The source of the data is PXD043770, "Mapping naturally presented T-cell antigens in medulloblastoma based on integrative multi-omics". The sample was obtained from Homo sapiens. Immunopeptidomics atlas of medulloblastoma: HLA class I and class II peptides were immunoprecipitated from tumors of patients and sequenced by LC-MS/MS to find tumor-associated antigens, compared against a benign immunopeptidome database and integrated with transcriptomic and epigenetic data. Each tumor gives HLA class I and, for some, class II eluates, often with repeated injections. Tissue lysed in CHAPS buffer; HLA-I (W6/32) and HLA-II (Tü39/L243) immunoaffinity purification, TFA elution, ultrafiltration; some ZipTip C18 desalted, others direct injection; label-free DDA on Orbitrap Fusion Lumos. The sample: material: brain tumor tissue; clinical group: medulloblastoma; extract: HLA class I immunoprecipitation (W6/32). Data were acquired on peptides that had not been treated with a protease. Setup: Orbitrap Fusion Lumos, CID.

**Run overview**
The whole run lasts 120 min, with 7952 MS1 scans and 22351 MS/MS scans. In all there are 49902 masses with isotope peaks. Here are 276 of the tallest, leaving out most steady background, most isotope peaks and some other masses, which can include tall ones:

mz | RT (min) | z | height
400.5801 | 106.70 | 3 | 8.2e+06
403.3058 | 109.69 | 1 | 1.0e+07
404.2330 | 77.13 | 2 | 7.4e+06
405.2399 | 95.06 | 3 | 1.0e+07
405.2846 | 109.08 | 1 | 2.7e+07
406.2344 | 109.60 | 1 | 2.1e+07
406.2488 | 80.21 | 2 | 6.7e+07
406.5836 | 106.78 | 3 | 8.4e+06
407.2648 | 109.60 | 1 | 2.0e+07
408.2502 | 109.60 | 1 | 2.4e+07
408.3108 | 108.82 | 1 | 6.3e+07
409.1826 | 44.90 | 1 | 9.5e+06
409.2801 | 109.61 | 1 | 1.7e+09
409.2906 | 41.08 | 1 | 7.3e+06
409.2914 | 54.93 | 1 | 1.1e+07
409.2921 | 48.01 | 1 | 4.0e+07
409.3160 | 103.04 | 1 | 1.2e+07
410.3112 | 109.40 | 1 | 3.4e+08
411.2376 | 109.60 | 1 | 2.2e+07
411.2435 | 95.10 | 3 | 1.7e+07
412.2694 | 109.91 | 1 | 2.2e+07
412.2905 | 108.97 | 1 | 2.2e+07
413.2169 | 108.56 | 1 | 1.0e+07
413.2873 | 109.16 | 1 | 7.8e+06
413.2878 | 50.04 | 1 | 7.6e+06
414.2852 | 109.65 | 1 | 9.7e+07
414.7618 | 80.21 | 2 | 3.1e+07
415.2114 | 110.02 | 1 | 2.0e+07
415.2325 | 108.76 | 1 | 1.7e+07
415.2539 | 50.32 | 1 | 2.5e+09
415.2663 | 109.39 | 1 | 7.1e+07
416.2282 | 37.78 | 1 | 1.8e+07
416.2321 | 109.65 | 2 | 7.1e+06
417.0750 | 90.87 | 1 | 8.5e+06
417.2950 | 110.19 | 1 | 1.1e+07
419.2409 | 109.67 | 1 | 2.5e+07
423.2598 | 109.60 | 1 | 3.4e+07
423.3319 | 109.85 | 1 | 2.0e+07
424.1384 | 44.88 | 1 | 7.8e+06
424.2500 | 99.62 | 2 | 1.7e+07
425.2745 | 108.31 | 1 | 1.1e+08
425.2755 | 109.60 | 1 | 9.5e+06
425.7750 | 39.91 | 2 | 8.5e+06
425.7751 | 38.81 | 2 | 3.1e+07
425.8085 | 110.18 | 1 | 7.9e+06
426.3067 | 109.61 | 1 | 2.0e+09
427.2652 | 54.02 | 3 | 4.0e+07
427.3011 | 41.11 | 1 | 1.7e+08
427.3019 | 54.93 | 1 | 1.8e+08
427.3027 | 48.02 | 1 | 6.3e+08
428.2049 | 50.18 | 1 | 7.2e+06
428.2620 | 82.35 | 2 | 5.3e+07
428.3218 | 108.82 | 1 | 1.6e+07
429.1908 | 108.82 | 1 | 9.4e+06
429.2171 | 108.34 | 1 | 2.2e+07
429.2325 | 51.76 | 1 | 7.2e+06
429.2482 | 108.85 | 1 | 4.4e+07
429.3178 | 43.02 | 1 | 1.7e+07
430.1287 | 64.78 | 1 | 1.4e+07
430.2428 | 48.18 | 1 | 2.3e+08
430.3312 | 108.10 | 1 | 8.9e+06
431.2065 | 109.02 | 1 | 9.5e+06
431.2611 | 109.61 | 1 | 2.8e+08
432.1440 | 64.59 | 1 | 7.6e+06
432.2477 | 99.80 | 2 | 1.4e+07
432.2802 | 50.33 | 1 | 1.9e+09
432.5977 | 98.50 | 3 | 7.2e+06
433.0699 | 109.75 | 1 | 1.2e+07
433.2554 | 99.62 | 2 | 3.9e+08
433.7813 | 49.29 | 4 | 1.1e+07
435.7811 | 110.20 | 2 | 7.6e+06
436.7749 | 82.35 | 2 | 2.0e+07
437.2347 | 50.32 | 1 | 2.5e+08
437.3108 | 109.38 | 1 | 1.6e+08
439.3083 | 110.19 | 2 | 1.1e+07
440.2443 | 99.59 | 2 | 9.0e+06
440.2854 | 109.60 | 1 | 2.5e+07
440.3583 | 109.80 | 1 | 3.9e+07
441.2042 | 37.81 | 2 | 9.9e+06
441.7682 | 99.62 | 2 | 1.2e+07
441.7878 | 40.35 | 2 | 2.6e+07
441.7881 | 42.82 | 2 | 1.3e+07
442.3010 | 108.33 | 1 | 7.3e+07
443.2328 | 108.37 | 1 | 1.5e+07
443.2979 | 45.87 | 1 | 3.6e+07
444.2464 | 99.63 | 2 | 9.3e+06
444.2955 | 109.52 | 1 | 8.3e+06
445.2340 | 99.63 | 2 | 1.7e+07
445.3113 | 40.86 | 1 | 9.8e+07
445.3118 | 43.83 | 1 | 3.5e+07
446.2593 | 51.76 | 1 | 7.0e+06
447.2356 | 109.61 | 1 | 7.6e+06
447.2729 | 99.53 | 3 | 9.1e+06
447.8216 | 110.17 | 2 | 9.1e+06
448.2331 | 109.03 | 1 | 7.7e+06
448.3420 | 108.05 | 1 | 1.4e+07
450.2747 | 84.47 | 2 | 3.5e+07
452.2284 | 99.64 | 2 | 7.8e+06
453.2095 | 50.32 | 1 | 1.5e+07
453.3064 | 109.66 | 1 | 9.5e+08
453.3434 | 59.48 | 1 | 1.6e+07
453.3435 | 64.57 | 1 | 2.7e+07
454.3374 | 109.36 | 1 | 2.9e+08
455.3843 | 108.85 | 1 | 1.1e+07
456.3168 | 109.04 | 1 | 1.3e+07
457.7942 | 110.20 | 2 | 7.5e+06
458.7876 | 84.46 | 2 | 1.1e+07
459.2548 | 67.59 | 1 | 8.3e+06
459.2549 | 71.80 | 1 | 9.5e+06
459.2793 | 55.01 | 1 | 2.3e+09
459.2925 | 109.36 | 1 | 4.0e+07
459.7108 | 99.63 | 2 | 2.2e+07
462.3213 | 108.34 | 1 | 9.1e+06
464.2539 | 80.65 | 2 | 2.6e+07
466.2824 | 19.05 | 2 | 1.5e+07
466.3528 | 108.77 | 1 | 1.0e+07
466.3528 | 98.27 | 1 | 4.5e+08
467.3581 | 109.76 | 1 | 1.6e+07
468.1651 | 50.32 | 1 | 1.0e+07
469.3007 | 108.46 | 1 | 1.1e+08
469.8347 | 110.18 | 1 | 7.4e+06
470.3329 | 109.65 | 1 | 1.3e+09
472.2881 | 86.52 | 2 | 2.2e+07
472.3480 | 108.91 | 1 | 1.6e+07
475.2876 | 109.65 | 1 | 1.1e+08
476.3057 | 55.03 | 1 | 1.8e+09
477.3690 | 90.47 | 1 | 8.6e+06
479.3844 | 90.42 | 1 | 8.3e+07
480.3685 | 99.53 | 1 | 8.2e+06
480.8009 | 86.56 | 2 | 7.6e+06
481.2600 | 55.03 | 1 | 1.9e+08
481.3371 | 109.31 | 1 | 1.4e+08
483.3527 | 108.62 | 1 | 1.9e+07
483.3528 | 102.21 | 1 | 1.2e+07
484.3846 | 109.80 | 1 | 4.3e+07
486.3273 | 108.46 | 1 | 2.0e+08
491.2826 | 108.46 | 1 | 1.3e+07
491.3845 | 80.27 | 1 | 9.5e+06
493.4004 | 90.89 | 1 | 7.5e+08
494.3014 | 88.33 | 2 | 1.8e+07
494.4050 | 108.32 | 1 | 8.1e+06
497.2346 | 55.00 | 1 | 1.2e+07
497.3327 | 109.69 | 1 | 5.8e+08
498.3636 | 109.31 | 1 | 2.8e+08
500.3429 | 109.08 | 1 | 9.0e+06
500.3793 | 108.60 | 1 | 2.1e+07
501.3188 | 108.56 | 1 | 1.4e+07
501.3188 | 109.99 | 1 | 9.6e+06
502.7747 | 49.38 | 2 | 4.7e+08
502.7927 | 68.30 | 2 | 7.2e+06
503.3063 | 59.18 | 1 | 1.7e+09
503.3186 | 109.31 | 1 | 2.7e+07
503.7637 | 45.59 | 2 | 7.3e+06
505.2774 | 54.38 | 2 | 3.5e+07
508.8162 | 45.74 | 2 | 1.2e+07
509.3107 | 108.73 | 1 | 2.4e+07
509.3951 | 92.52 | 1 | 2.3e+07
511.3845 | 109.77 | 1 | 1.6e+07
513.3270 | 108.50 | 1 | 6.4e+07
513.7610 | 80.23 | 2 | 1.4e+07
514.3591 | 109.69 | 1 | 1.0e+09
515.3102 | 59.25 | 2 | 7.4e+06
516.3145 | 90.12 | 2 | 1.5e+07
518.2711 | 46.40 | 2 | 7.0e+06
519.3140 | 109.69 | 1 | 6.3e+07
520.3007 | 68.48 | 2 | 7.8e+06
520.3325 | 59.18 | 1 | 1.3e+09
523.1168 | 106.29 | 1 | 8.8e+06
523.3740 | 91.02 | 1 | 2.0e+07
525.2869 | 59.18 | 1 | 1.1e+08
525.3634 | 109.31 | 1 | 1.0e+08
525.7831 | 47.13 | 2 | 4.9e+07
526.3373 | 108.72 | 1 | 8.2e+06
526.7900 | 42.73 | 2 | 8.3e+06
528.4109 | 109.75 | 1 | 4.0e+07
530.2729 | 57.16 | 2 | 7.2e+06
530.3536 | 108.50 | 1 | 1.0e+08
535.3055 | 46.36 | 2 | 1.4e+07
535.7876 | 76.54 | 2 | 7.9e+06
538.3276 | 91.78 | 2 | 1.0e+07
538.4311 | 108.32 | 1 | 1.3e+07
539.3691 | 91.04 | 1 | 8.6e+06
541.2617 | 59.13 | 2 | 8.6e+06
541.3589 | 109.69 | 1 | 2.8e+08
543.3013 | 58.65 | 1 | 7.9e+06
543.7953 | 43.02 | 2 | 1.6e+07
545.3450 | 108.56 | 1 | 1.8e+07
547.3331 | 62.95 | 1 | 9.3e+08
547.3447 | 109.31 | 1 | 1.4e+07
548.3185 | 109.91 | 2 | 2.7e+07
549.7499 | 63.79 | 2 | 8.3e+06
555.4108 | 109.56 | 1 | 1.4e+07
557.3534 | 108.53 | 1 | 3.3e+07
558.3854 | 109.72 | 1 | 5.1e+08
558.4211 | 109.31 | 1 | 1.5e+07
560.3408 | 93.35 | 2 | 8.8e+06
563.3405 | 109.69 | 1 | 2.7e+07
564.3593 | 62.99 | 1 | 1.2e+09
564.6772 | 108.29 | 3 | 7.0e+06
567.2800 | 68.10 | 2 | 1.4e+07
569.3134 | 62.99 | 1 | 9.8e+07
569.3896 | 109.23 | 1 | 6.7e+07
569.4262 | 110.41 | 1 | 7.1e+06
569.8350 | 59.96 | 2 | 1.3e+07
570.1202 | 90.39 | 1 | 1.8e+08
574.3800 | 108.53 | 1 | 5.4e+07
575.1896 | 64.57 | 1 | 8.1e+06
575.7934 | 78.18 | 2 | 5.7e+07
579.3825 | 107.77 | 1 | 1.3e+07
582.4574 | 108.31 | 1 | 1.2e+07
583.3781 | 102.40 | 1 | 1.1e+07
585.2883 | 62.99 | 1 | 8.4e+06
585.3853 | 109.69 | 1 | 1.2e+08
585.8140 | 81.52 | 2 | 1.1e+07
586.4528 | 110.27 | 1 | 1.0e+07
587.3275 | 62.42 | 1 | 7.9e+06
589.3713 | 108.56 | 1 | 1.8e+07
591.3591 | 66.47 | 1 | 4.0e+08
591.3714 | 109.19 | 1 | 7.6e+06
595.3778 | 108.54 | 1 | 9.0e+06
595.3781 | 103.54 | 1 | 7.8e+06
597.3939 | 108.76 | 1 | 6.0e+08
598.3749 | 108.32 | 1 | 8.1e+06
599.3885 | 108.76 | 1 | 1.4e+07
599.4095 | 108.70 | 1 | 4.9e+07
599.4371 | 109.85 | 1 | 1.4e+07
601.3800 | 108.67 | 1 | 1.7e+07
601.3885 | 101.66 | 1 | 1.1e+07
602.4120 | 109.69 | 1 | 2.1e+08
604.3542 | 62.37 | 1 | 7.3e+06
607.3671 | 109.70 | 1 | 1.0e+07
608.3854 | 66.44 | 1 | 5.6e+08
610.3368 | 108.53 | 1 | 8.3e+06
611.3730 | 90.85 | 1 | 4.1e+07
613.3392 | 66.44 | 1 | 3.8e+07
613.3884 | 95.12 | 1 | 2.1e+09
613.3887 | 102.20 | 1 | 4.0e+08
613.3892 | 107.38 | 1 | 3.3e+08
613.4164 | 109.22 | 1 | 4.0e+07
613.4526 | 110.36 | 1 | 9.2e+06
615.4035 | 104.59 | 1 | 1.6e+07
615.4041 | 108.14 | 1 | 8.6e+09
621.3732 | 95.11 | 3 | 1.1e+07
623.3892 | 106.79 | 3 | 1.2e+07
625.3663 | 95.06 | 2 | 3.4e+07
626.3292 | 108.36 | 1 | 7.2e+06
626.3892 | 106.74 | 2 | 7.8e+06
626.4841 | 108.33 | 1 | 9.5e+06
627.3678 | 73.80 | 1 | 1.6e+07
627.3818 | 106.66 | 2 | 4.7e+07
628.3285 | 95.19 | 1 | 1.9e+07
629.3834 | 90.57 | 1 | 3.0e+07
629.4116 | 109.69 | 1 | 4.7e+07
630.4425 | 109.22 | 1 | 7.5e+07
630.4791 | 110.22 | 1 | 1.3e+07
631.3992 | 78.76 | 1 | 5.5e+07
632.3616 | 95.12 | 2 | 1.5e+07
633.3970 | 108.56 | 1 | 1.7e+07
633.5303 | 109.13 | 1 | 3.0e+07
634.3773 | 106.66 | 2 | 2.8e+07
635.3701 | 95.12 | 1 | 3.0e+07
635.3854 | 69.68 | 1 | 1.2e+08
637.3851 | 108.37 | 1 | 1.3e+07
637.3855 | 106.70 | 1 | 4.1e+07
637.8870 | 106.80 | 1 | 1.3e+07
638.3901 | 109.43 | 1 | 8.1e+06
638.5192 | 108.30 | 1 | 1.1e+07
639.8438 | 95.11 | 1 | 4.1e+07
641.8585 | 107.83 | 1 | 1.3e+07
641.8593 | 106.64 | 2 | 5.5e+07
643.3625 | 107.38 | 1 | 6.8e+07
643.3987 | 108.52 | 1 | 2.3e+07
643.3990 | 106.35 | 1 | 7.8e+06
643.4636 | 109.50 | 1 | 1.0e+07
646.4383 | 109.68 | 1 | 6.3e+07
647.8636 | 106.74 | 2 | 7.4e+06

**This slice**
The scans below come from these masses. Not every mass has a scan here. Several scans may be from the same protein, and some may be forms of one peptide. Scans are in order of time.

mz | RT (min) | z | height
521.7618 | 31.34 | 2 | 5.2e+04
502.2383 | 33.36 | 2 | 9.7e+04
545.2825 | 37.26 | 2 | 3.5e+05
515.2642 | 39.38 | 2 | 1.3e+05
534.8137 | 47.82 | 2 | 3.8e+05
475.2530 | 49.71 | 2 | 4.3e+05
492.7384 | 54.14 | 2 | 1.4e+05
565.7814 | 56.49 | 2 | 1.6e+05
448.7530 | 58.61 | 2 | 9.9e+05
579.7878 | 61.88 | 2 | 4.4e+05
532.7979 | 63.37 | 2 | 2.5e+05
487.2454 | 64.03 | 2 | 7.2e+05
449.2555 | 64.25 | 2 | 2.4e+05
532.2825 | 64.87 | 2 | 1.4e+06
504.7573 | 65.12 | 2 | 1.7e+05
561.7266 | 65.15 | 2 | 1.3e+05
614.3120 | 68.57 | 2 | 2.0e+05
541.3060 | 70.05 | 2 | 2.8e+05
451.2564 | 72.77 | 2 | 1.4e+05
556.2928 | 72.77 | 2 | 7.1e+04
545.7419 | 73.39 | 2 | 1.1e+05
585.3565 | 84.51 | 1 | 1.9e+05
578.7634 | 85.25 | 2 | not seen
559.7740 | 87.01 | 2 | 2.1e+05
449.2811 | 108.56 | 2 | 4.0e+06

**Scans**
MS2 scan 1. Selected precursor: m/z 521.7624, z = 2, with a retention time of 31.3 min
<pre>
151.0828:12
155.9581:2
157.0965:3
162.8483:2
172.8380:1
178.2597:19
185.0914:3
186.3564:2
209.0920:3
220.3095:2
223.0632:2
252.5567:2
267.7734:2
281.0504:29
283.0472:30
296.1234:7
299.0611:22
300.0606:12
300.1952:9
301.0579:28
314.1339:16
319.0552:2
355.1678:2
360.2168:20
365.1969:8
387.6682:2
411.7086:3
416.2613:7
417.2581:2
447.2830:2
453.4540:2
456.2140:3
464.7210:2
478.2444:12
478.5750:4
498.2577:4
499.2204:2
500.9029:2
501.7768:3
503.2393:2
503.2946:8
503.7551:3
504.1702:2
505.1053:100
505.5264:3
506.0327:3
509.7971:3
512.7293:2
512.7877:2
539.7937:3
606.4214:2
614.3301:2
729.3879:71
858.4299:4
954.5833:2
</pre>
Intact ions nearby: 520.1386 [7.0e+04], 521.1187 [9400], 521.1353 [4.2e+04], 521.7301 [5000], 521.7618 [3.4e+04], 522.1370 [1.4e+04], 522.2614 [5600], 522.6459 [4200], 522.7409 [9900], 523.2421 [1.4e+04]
Proposed sequence: SPEPESGRAL
Estimated confidence: 99%
Not ruled out: -
Protein: Alpha-1B-glycoprotein (A1BG, P04217)
Labelled peaks: {"y7": 729.3879, "b3": 314.1339, "y9++": 478.2444, "y5": 503.2946, "y7++": 365.1969, "y4": 416.2613, "b3-H2O": 296.1234, "y8": 858.4299, "b2": 185.0914, "a2": 157.0965, "b9++": 456.2140, "y6-H2O": 614.3301}

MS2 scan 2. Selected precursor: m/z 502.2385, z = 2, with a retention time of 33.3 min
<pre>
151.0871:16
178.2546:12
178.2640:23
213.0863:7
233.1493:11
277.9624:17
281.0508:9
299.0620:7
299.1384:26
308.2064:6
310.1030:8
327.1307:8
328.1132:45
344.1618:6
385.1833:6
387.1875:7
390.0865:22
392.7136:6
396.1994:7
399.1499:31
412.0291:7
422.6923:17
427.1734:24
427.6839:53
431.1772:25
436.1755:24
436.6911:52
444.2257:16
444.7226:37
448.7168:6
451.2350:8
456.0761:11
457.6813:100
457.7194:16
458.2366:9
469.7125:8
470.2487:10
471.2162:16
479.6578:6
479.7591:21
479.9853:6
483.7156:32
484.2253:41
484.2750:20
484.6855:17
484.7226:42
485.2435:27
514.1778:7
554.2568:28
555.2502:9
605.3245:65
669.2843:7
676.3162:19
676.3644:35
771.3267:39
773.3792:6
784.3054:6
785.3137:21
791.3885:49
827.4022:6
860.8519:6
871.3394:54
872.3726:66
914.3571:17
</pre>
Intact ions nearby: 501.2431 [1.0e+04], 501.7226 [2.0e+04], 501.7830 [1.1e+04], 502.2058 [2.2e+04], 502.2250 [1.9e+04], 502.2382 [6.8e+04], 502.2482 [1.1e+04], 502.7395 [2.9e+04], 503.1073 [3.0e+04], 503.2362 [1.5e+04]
Proposed sequence: DPDADRTTL
Estimated confidence: 99%
Not ruled out: -
Protein: EH domain-binding protein 1 (EHBP1, Q8NDI1)
Labelled peaks: {"b8": 872.3726, "y5": 605.3245, "b8-H2O++": 427.6839, "b8++": 436.6911, "y7": 791.3885, "b3": 328.1132, "b7": 771.3267, "y8++": 444.7226, "y6": 676.3644, "b4": 399.1499, "y2": 233.1493, "internal PDADR": 555.2502, "b3-H2O": 310.1030, "b6-NH3++": 327.1307, "b2": 213.0863, "b5": 514.1778, "y7++": 396.1994, "y7-H2O": 773.3792}

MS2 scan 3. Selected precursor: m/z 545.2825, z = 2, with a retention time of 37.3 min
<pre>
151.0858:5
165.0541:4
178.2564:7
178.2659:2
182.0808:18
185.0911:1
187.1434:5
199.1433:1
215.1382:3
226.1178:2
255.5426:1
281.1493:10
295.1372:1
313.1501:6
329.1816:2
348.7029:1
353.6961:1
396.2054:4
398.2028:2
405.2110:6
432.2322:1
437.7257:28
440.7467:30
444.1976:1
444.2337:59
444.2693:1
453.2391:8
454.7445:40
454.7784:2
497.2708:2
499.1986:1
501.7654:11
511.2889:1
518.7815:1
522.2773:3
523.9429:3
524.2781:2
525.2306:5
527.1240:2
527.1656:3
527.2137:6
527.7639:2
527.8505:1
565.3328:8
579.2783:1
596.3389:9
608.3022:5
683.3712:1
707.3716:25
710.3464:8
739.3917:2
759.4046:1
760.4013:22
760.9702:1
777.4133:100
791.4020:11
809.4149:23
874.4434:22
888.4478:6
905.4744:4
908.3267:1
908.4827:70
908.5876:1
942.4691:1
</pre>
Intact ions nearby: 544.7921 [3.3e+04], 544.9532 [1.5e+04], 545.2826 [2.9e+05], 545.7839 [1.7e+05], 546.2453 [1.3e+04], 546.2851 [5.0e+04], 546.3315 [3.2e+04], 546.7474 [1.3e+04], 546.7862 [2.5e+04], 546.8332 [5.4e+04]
Proposed sequence: SPQPDGKVVY
Estimated confidence: 99%
Not ruled out: -
Protein: tRNA-splicing endonuclease subunit Sen34 (TSEN34, Q9BSV6)
Labelled peaks: {"y7": 777.4133, "b9": 908.4827, "y8-H2O++": 444.2337, "b9++": 454.7445, "b8": 809.4149, "y1": 182.0808, "y9++": 501.7654, "b8-H2O": 791.4020, "y2": 281.1493, "internal PDGKVV": 596.3389, "b7": 710.3464, "y8++": 453.2391, "y5": 565.3328, "y8-NH3": 888.4478, "b8++": 405.2110, "b3": 313.1501, "b5": 525.2306, "b8-H2O++": 396.2054, "y8": 905.4744, "internal PDGK": 398.2028, "internal PDGKV": 497.2708, "internal PQ": 226.1178, "b2": 185.0911, "b3-H2O": 295.1372, "internal VV": 199.1433, "y7-H2O": 759.4046}

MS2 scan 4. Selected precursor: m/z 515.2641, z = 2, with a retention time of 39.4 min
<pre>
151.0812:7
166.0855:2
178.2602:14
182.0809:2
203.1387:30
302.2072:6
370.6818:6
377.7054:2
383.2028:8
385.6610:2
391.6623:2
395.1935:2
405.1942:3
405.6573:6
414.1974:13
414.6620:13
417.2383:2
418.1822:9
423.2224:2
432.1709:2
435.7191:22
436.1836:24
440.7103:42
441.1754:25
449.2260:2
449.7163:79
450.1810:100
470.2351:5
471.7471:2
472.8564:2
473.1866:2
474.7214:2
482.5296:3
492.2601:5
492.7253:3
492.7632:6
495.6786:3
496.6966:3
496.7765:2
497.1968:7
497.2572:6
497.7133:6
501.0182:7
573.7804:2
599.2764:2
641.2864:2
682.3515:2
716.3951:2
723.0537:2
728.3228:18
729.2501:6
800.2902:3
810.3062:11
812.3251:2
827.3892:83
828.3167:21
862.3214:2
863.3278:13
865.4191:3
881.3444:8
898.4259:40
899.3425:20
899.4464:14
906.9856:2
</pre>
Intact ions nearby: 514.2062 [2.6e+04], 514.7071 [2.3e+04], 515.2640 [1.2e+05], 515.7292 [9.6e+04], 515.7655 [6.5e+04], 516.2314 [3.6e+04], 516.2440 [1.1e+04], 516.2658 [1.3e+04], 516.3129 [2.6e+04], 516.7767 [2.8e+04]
Proposed sequence: SPEREEVAL
Estimated confidence: 99%
Not ruled out: -
Protein: Microtubule-associated protein 2 (MAP2, P11137)
Labelled peaks: {"b7": 827.3892, "b8++": 449.7163, "b8-H2O++": 440.7103, "b8": 898.4259, "y2": 203.1387, "b6": 728.3228, "b7++": 414.1974, "internal PER": 383.2028, "y3": 302.2072, "b4": 470.2351, "b7-H2O++": 405.1942, "y8++": 471.7471, "y7++": 423.2224, "b5": 599.2764, "y6": 716.3951, "internal PEREE": 641.2864}

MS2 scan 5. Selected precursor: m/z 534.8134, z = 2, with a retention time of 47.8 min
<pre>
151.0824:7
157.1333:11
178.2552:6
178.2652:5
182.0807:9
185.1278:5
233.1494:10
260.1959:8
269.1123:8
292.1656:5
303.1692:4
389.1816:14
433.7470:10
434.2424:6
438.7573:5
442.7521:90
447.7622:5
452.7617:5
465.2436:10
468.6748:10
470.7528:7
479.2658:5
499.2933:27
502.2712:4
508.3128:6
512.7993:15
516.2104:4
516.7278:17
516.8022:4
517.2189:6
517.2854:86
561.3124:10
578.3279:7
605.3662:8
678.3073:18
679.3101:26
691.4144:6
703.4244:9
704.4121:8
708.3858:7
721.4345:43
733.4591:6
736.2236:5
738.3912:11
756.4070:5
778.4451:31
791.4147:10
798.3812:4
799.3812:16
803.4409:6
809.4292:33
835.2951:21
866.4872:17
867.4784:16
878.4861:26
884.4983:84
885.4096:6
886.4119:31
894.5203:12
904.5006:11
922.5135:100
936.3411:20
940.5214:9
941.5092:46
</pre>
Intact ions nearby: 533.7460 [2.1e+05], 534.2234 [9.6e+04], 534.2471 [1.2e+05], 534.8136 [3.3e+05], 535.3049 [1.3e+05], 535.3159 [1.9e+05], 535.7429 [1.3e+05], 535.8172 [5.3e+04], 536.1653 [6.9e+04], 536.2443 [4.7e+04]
Proposed sequence: ALYGRFTIK
Estimated confidence: 99%
Not ruled out: -
Protein: Tyrosine-protein kinase Fyn (FYN, P06241) (or a close relative)
Labelled peaks: {"b8": 922.5135, "y7++": 442.7521, "y7": 884.4983, "y6": 721.4345, "b7": 809.4292, "y8++": 499.2933, "y7-H2O": 866.4872, "y7-NH3": 867.4784, "a8": 894.5203, "b8-H2O": 904.5006, "a2": 157.1333, "y7-H2O++": 433.7470, "b5": 561.3124, "b7-H2O": 791.4147, "y6-H2O": 703.4244, "y6-NH3": 704.4121, "y2": 260.1959, "b6": 708.3858, "y7-NH3++": 434.2424, "y4": 508.3128, "b2": 185.1278}
Probably mixed in: YPQPPSQSY, 2+, precursor 533.75. Ions: y1 182.0807, y2 269.1123, b3 389.1816, y6 678.3073, b7 798.3812, b8 885.4096

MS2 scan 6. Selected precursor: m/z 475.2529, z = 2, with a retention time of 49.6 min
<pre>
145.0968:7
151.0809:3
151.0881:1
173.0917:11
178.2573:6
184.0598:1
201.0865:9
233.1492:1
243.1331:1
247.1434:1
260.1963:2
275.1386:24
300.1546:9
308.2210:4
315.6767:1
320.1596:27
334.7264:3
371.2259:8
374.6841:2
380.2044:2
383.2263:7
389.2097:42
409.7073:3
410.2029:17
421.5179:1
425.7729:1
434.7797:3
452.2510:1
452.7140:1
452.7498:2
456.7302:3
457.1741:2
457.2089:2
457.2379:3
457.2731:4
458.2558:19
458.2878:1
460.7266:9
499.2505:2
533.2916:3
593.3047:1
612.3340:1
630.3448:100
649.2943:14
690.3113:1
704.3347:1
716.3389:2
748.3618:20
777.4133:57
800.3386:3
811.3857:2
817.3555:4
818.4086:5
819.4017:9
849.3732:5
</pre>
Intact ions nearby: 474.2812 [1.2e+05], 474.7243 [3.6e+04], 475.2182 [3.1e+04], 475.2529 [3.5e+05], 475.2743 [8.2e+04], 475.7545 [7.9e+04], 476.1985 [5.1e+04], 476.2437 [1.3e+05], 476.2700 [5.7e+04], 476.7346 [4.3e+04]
Proposed sequence: TAFPGTDKL
Estimated confidence: 99%
Not ruled out: -
Protein: Zinc finger protein 503 (ZNF503, Q96F45)
Labelled peaks: {"y6": 630.3448, "y7": 777.4133, "y7++": 389.2097, "b3": 320.1596, "y4-H2O": 458.2558, "b2": 173.0917, "a2": 145.0968, "b8": 818.4086, "y5": 533.2916, "b8++": 409.7073, "internal PGTDK": 499.2505, "y2": 260.1963, "y7-H2O++": 380.2044, "y6-H2O": 612.3340, "b7": 690.3113, "y6++": 315.6767}

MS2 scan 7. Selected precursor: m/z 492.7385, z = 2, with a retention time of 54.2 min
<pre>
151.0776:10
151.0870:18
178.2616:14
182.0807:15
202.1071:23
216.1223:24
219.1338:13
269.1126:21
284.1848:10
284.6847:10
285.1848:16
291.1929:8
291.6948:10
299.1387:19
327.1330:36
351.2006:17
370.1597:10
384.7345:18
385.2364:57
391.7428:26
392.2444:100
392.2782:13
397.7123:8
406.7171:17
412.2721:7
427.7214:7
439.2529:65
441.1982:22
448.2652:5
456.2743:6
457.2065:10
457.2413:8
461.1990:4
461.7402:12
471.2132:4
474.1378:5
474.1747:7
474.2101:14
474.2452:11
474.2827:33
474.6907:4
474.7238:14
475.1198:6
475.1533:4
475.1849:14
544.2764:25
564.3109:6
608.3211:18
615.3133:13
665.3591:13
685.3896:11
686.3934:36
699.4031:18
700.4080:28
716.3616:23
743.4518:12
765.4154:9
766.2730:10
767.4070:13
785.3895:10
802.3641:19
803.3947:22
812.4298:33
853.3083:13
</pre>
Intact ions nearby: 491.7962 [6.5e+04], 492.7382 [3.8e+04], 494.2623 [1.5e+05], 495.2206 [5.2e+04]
Proposed sequence: YPSPVATSY
Estimated confidence: 90%
Not ruled out: -
Protein: Early growth response protein 1 (EGR1, P18146)
Labelled peaks: {"b5": 544.2764, "b7": 716.3616, "b8": 803.3947, "y4": 441.1982, "y2": 269.1126, "y1": 182.0807, "b6": 615.3133, "y3": 370.1597, "b8-H2O": 785.3895}
Probably mixed in: ATFTNVFGK, 2+, precursor 492.76. Ions: y3 351.2006, y5 564.3109, y6 665.3591, y7 812.4298

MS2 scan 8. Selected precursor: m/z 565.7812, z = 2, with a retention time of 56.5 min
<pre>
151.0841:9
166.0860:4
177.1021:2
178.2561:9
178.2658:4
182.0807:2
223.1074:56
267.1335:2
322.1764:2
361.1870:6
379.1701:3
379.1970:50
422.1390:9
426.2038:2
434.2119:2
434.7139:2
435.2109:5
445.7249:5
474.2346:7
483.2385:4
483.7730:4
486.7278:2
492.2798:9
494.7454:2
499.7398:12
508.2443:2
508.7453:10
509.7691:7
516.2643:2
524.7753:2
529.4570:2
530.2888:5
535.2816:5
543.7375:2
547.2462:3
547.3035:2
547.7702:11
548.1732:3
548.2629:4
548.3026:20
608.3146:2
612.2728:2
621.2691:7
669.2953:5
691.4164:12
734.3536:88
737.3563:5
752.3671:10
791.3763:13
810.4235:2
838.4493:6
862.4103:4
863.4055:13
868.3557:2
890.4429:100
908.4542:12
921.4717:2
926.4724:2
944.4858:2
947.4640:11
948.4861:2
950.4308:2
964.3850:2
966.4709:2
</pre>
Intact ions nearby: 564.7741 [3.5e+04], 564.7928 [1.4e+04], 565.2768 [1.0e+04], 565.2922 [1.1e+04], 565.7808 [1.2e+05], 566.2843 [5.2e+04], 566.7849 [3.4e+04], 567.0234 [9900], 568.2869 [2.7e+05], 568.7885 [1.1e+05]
Proposed sequence: EYM(ox)KALGVGF
Estimated confidence: 99%
Not ruled out: -
Protein: Fatty acid-binding protein, brain (FABP7, O15540)
Labelled peaks: {"b8-H2O": 890.4429, "b6-H2O": 734.3536, "y2": 223.1074, "y4": 379.1970, "b7-H2O": 791.3763, "b8": 908.4542, "y7": 691.4164, "b9-H2O": 947.4640, "b6": 752.3671, "b3-H2O": 422.1390, "y5": 492.2798, "b9-H2O++": 474.2346, "b5-H2O": 621.2691, "y4-H2O": 361.1870, "y8": 838.4493, "b8-H2O++": 445.7249, "b9++": 483.2385, "y1": 166.0860, "y3": 322.1764}

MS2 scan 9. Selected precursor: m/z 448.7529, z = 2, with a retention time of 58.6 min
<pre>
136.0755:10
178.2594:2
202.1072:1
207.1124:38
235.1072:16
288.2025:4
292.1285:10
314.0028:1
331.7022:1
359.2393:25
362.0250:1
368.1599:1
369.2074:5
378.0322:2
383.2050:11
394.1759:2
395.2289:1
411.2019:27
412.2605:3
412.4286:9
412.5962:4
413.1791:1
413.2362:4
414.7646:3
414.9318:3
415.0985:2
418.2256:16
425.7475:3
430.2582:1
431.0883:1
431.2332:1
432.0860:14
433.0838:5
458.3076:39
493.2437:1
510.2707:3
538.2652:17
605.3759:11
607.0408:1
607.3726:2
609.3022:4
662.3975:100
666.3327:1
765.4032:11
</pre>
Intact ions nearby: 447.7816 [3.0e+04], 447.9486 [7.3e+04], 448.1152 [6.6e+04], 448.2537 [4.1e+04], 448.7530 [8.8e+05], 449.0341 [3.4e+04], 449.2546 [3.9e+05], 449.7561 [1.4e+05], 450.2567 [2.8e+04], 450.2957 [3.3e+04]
Proposed sequence: AYGFVARI
Estimated confidence: 99%
Not ruled out: -
Protein: von Willebrand factor (VWF, P04275)
Labelled peaks: {"y6": 662.3975, "y4": 458.3076, "a2": 207.1124, "y3": 359.2393, "b5": 538.2652, "b2": 235.1072, "b7++": 383.2050, "b7": 765.4032, "y5": 605.3759, "imm(Y)": 136.0755, "b3": 292.1285, "y2": 288.2025, "y7++": 413.2362, "b6": 609.3022, "a5": 510.2707, "internal YGF": 368.1599, "y6++": 331.7022}

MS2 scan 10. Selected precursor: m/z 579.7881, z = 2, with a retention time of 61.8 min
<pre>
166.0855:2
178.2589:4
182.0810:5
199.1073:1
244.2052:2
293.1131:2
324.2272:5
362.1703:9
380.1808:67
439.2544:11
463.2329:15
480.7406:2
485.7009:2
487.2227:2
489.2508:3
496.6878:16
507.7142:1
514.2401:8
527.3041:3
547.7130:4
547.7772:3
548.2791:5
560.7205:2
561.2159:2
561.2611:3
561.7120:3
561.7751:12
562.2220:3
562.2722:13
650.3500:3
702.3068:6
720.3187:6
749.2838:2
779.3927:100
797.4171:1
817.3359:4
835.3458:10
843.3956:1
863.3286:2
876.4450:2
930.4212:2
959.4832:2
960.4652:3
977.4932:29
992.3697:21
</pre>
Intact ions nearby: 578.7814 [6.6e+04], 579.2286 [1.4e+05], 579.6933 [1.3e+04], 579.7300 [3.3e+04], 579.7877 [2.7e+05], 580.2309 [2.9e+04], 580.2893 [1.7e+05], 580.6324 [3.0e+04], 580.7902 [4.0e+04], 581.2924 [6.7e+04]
Proposed sequence: LPIDPNEPTY
Estimated confidence: 99%
Not ruled out: -
Protein: Inhibitor of growth protein 1 (ING1, Q9UK53)
Labelled peaks: {"b7": 779.3927, "y3": 380.1808, "b9": 977.4932, "b4": 439.2544, "y7": 835.3458, "y3-H2O": 362.1703, "y6-H2O": 702.3068, "y6": 720.3187, "b3": 324.2272, "y1": 182.0810, "y7-H2O": 817.3359, "b6": 650.3500, "b9-NH3": 960.4652, "y8-H2O": 930.4212, "b9-H2O": 959.4832, "b8": 876.4450, "internal PT": 199.1073}

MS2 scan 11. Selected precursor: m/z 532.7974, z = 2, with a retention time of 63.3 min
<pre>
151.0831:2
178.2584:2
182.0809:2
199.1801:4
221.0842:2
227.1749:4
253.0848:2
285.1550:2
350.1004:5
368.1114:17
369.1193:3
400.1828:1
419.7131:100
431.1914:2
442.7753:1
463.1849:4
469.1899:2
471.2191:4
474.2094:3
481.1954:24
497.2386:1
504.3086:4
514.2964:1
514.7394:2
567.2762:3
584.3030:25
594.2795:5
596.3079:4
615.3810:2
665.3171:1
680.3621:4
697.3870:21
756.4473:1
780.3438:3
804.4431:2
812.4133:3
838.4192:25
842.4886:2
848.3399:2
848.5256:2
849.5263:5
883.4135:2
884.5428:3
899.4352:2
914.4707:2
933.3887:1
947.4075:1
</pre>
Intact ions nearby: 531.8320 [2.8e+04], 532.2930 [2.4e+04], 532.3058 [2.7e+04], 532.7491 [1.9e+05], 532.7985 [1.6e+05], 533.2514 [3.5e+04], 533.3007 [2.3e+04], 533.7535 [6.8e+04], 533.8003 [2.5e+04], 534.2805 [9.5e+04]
Proposed sequence: LLPSRQFGF
Estimated confidence: 65%
Not ruled out: -
Protein: Small ribosomal subunit protein uS8 (RPS15A, P62244), if the peptide is right
Labelled peaks: {"y7++": 419.7131, "y7": 838.4192, "b2": 227.1749, "a2": 199.1801, "b7": 842.4886}
Probably mixed in: NAVDALIDSM(ox), 2+, precursor 532.75. Ions: y2 253.0848, b3 285.1550, y3 368.1114, b4 400.1828, b5 471.2191, y4 481.1954, b6 584.3030, y5 594.2795, y6 665.3171, b7 697.3870, y7 780.3438, b8 812.4133

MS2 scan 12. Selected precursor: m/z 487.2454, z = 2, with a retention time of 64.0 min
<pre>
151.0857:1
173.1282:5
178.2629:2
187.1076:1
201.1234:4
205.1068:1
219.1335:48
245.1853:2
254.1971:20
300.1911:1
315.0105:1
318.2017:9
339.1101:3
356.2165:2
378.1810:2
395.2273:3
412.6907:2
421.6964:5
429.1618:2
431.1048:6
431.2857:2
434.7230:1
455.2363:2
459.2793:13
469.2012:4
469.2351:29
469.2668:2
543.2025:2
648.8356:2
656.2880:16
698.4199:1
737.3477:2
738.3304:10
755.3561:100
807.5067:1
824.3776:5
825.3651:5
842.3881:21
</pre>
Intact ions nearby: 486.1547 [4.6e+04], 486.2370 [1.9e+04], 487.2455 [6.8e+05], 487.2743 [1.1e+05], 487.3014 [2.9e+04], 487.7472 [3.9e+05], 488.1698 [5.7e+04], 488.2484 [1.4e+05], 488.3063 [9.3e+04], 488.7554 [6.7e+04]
Proposed sequence: SPDENLVSL
Estimated confidence: 95%
Not ruled out: -
Protein: Protein FAM219B (FAM219B, Q5XKK7)
Labelled peaks: {"b7": 755.3561, "y2": 219.1335, "b8": 842.3881, "b6": 656.2880, "b7-NH3": 738.3304, "y3": 318.2017, "b8-NH3": 825.3651, "b8-H2O": 824.3776, "y2-H2O": 201.1234, "b5": 543.2025, "y4": 431.2857, "b7-H2O": 737.3477, "b4": 429.1618, "y3-H2O": 300.1911, "internal VS": 187.1076}

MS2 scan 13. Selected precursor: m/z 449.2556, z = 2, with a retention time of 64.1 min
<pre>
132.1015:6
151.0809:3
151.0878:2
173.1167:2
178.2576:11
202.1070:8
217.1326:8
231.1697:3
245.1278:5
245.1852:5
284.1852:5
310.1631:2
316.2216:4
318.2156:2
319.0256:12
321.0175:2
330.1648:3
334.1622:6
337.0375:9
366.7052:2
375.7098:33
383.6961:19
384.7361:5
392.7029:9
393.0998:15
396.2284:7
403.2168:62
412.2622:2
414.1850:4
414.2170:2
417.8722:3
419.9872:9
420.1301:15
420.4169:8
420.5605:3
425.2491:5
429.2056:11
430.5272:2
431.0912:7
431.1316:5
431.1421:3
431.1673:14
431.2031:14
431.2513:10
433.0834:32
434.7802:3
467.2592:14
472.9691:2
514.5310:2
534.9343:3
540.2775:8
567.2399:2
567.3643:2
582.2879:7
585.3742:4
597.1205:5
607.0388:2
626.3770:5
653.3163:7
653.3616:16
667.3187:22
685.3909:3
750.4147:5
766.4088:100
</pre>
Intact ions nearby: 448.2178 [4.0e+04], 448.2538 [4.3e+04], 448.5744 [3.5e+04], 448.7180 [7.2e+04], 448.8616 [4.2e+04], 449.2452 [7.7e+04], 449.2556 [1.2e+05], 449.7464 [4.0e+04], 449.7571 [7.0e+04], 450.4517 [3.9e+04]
Proposed sequence: APQVADAIL
Estimated confidence: 99%
Not ruled out: -
Protein: Clathrin heavy chain 1 (CLTC, Q00610) (or a close relative)
Labelled peaks: {"b8": 766.4088, "b5": 467.2592, "y4": 431.2513, "b7": 653.3163, "b4": 396.2284, "b6": 582.2879, "y1": 132.1015, "y2": 245.1852, "y3": 316.2216, "b2-H2O": 151.0878}
Probably mixed in: FPLDGHVL, 2+, precursor 449.24. Ions: y2 231.1697, b2 245.1278, y4 425.2491, y5 540.2775, y6 653.3616, b6 667.3187, y7 750.4147

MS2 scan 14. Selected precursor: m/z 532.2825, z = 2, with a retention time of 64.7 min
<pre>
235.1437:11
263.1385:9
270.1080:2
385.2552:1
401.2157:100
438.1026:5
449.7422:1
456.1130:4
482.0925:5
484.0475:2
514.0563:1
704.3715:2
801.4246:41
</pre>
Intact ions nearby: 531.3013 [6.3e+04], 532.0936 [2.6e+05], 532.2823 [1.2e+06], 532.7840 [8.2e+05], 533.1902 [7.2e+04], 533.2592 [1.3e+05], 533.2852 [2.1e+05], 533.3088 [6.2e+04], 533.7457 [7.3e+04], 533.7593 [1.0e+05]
Proposed sequence: VYPGDPLRF
Estimated confidence: 90%
Not ruled out: -
Protein: tRNA-splicing endonuclease subunit Sen34 (TSEN34, Q9BSV6)
Labelled peaks: {"y7++": 401.2157, "y7": 801.4246, "a2": 235.1437, "b2": 263.1385, "internal PGD": 270.1080, "y6": 704.3715, "b8++": 449.7422}

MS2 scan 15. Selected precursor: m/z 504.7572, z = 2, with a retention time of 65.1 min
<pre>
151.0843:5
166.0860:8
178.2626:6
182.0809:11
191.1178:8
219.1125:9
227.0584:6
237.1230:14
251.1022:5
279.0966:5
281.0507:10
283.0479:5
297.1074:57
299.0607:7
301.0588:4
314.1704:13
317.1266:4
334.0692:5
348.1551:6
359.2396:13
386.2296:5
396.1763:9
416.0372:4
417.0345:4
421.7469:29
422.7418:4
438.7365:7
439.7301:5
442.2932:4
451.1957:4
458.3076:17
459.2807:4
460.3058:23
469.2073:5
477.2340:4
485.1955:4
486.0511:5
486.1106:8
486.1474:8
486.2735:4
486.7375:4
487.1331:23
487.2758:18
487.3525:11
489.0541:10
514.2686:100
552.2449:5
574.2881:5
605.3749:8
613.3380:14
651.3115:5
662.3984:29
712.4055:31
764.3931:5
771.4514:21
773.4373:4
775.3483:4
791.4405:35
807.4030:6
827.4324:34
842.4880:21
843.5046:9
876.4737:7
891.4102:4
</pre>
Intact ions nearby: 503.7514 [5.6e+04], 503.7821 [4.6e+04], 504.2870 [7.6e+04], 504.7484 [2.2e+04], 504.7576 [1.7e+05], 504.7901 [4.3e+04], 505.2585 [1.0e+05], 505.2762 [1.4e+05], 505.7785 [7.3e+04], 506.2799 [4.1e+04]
Proposed sequence: LPM(ox)GVVVDY
Estimated confidence: 99%
Not ruled out: -
Protein: Nuclear pore complex protein Nup214 (NUP214, P35658)
Labelled peaks: {"b5": 514.2686, "y2": 297.1074, "b8": 827.4324, "b7": 712.4055, "b6": 613.3380, "internal VVD": 314.1704, "y1": 182.0809, "y3": 396.1763, "y2-H2O": 279.0966, "a5": 486.2735, "y4-H2O": 477.2340}
Probably mixed in: FAEGFVRAL, 2+, precursor 505.28. Ions: b2 219.1125, b3 348.1551, y3 359.2396, y4 458.3076, b5 552.2449, y5 605.3749, b6 651.3115, y6 662.3984, y7 791.4405

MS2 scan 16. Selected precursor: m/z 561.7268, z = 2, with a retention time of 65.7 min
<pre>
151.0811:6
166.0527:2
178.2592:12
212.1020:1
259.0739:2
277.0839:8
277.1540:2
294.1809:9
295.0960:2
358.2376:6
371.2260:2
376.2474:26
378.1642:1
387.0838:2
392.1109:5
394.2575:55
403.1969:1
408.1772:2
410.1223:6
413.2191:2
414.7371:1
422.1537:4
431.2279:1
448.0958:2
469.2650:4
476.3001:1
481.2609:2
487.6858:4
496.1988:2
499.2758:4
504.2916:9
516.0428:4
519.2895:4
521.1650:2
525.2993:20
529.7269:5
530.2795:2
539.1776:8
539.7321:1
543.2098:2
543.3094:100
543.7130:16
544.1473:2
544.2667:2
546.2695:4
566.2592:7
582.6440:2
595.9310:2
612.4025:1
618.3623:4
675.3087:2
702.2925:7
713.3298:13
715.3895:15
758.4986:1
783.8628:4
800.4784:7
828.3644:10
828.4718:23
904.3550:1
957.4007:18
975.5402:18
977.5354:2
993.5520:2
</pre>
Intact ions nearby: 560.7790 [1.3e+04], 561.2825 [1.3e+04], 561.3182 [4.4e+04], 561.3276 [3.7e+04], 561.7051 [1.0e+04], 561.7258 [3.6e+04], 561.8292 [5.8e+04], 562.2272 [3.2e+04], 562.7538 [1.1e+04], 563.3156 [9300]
Proposed sequence: FPASYFDEM(ox)
Estimated confidence: 99%
Not ruled out: -
Protein: von Willebrand factor (VWF, P04275)
Labelled peaks: {"b8": 957.4007, "b6": 713.3298, "b7": 828.3644, "y2-H2O": 277.0839, "y4-H2O": 539.1776, "b5": 566.2592, "y3": 410.1223, "y3-H2O": 392.1109, "parent-CH4SO++": 529.7269, "y1": 166.0527, "y2": 295.0960, "b4": 403.1969}
Probably mixed in: RLSFPNLFK, 2+, precursor 561.33. Ions: y2 294.1809, b4 504.2916, y5 618.3623, b6 715.3895, b7 828.4718, b8 975.5402

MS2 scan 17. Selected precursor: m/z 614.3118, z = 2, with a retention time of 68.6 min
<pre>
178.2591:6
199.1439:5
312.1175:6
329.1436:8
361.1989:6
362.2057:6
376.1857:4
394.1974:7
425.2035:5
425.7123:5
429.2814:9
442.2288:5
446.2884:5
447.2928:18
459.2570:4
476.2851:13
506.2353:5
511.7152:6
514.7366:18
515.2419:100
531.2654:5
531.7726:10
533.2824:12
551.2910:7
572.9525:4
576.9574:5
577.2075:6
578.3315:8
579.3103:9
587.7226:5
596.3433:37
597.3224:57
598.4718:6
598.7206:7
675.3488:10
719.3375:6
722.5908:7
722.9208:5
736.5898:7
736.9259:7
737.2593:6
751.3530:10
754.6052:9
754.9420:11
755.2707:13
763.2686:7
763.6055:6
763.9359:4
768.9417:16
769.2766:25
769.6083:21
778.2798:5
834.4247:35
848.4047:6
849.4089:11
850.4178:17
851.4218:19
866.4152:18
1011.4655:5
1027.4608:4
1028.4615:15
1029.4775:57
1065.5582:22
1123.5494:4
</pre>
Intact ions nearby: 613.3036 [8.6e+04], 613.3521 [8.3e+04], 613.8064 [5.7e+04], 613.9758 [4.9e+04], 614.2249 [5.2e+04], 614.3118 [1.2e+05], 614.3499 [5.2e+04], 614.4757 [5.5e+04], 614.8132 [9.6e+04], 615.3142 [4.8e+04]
Proposed sequence: unassigned

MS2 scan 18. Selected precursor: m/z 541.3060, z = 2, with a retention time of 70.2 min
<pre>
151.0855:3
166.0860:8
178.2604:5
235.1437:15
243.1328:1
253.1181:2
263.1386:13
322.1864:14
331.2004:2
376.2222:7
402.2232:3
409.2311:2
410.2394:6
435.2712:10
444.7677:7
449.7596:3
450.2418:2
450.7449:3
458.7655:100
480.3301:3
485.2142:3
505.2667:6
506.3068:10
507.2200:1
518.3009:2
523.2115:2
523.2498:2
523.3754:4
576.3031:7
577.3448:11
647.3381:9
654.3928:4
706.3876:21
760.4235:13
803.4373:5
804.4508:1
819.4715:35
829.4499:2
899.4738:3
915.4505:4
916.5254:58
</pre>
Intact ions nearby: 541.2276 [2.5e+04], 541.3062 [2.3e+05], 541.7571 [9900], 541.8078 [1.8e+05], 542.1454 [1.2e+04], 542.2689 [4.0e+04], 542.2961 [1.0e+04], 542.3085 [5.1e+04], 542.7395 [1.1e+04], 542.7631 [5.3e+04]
Proposed sequence: VYIEAAIRF
Estimated confidence: 99%
Not ruled out: -
Protein: Macoilin (MACO1, Q8N5G2)
Labelled peaks: {"b8++": 458.7655, "b8": 916.5254, "y7": 819.4715, "y6": 706.3876, "a2": 235.1437, "y2": 322.1864, "b7": 760.4235, "b2": 263.1386, "y5": 577.3448, "y4": 506.3068, "y3": 435.2712, "b6": 647.3381, "y1": 166.0860, "b3": 376.2222, "b5": 576.3031, "b4": 505.2667, "y7++": 410.2394, "b8-H2O++": 449.7596, "internal IE": 243.1328}

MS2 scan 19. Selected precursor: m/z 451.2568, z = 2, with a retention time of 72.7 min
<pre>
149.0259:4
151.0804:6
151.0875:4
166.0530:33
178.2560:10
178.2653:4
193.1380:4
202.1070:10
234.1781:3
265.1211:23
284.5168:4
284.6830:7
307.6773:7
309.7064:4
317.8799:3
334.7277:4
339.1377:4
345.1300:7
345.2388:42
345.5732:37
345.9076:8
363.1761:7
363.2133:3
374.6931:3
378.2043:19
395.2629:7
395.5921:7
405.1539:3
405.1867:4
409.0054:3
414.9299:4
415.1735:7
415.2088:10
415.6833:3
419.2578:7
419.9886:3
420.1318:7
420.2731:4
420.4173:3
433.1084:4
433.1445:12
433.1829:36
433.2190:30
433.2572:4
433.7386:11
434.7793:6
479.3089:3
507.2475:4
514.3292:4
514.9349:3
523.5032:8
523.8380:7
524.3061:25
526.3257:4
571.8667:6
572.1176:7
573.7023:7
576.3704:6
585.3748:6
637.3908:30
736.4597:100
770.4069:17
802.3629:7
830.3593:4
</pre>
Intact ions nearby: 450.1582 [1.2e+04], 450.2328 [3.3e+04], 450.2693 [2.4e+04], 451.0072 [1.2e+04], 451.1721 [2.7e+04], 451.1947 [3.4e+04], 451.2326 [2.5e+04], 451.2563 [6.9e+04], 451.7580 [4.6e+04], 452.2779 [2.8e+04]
Proposed sequence: LPALEIVM(ox)
Estimated confidence: 95%
Not ruled out: -
Protein: Serine/threonine-protein phosphatase 4 regulatory subunit 3B (PPP4R3B, Q5MIZ7)
Labelled peaks: {"b7": 736.4597, "y1": 166.0530, "b6": 637.3908, "b5": 524.3061, "y2": 265.1211, "y3": 378.2043, "y7-H2O": 770.4069, "parent-CH4SO++": 419.2578, "b4": 395.2629, "y4": 507.2475}

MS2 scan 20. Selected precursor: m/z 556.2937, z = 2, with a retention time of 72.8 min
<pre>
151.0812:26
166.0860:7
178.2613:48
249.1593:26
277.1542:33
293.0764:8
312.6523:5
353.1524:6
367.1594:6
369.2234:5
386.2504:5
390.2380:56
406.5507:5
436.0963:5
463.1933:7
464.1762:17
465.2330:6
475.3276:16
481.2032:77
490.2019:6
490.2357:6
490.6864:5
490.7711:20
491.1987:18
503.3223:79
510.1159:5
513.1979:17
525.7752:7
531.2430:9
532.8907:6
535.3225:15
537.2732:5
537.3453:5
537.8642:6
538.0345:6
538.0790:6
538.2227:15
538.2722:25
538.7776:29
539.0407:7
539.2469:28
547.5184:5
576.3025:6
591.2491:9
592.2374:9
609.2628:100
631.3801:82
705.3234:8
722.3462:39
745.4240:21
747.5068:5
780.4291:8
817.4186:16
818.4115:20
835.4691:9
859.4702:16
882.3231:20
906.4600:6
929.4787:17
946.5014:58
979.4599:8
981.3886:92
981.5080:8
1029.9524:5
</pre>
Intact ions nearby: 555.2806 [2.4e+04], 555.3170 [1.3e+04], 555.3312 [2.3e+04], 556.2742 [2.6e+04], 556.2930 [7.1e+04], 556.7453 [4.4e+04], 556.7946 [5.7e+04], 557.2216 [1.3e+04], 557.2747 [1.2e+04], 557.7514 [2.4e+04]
Proposed sequence: LYIIQNNSF
Estimated confidence: 99%
Not ruled out: -
Protein: Protein DOP1A (DOP1A, Q5JWR5)
Labelled peaks: {"y5": 609.2628, "b5": 631.3801, "b4": 503.3223, "y4": 481.2032, "b8": 946.5014, "b3": 390.2380, "y6": 722.3462, "b2": 277.1542, "a2": 249.1593, "b6": 745.4240, "y4-NH3": 464.1762, "b8-NH3": 929.4787, "y7-H2O": 817.4186, "b7": 859.4702, "a4": 475.3276, "y5-NH3": 592.2374, "y5-H2O": 591.2491, "y6-NH3": 705.3234, "y1": 166.0860, "y4-H2O": 463.1933, "y3": 367.1594}

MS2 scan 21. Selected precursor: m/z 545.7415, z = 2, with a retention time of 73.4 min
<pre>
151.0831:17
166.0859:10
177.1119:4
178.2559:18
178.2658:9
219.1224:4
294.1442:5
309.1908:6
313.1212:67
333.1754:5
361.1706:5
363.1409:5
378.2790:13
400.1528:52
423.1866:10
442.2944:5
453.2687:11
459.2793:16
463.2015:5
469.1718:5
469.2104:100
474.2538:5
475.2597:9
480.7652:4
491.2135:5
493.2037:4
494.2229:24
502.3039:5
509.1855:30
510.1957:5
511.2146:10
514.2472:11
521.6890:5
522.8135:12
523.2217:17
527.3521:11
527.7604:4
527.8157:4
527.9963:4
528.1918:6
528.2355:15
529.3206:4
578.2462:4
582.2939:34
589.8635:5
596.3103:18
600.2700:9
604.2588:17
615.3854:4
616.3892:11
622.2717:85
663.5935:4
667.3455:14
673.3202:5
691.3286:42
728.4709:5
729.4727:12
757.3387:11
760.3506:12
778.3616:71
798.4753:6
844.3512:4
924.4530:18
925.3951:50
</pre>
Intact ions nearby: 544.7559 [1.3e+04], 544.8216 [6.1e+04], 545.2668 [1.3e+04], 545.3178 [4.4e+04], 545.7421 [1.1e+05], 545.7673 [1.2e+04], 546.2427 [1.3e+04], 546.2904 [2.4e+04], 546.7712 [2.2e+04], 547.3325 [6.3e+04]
Proposed sequence: VFDESLSM(ox)F
Estimated confidence: 98%
Not ruled out: -
Protein: Peptidylprolyl isomerase domain and WD repeat-containing protein 1 (PPWD1, Q96BP3)
Labelled peaks: {"b7": 778.3616, "y2": 313.1212, "y3": 400.1528, "b8": 925.3951, "b6": 691.3286, "b7-H2O": 760.3506, "y1": 166.0859, "y5": 600.2700, "b6-H2O": 673.3202, "b4": 491.2135, "b5": 578.2462}

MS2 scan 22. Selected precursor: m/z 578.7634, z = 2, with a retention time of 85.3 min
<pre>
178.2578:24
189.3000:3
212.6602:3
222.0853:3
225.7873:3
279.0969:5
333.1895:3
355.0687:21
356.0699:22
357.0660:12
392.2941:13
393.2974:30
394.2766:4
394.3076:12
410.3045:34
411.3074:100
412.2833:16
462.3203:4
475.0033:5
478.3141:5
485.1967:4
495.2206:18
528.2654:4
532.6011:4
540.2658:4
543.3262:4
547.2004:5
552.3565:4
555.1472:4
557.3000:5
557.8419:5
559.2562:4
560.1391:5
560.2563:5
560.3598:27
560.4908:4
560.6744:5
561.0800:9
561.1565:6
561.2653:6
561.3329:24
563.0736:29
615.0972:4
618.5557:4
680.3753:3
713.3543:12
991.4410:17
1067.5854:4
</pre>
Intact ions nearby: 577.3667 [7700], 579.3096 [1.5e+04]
Proposed sequence: no reliable match

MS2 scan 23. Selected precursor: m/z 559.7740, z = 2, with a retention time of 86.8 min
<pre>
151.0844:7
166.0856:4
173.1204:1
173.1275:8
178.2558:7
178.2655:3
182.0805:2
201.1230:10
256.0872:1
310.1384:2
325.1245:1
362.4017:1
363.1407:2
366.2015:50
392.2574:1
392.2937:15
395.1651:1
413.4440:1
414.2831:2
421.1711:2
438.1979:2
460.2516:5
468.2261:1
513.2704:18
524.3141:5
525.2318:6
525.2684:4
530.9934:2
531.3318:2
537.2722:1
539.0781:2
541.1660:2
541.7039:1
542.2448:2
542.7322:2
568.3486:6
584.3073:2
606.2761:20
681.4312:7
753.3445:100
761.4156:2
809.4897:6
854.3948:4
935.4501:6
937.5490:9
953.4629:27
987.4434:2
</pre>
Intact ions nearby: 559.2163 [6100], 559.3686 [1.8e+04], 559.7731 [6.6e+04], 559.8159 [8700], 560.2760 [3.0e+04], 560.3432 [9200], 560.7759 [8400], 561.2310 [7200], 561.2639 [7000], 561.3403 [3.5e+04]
Proposed sequence: LYEEAFTVF
Estimated confidence: 99%
Not ruled out: -
Protein: Clathrin heavy chain 2 (CLTCL1, P53675)
Labelled peaks: {"b6": 753.3445, "y3": 366.2015, "b8": 953.4629, "b5": 606.2761, "y4": 513.2704, "internal TV": 201.1230, "internal TV-CO": 173.1275, "b8-H2O": 935.4501, "b7": 854.3948, "y1": 166.0856, "y5": 584.3073, "y8-H2O": 987.4434}
Probably mixed in: LPFPIIQQY, 2+, precursor 559.82. Ions: y1 182.0805, y2 310.1384, y3 438.1979, b5 568.3486, b6 681.4312, y6 761.4156, b7 809.4897, b8 937.5490

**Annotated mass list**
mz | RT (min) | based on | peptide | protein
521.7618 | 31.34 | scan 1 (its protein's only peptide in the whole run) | SPEPESGRAL | A1BG (rests on one peptide)
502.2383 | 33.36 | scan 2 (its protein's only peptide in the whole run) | DPDADRTTL | EHBP1 (rests on one peptide)
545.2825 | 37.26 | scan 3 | SPQPDGKVVY | TSEN34
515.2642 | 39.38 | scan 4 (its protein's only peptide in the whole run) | SPEREEVAL | MAP2 (rests on one peptide)
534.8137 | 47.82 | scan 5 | ALYGRFTIK | FYN (or a close relative)
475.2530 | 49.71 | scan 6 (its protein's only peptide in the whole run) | TAFPGTDKL | ZNF503 (rests on one peptide)
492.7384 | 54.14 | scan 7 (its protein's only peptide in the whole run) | YPSPVATSY | EGR1 (rests on one peptide)
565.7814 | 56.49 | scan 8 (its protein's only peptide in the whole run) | EYM(ox)KALGVGF | FABP7 (rests on one peptide)
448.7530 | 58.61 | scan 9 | AYGFVARI | VWF
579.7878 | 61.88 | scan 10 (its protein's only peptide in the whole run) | LPIDPNEPTY | ING1 (rests on one peptide)
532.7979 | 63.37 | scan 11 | LLPSRQFGF (uncertain) | RPS15A, if the peptide is right
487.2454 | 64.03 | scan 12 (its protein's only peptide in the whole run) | SPDENLVSL | FAM219B (rests on one peptide)
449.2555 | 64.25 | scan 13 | APQVADAIL | CLTC (or a close relative)
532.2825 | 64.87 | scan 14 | VYPGDPLRF | TSEN34
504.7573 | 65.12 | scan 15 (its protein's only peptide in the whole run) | LPM(ox)GVVVDY | NUP214 (rests on one peptide)
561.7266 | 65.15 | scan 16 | FPASYFDEM(ox) | VWF
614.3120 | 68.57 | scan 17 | unknown | -
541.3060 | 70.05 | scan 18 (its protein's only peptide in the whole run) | VYIEAAIRF | MACO1 (rests on one peptide)
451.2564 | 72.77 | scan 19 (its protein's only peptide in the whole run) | LPALEIVM(ox) | PPP4R3B (rests on one peptide)
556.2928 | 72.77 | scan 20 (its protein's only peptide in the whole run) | LYIIQNNSF | DOP1A (rests on one peptide)
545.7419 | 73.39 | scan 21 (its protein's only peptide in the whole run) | VFDESLSM(ox)F | PPWD1 (rests on one peptide)
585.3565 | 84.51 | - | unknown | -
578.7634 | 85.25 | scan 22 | unknown | -
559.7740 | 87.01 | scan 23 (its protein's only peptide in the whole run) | LYEEAFTVF | CLTCL1 (rests on one peptide)
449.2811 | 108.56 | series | likely an ethoxylated polymer, in a series with steps of C2H4O | -

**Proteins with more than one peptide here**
- Scans 3 and 14: 2 peptides of tRNA-splicing endonuclease subunit Sen34 (TSEN34, Q9BSV6). These scans cover residues 246-254 and 292-301 of its 310 residues.
- Scans 9 and 16: 2 peptides of von Willebrand factor (VWF, P04275). These scans cover residues 133-140 and 1702-1710 of its 2813 residues.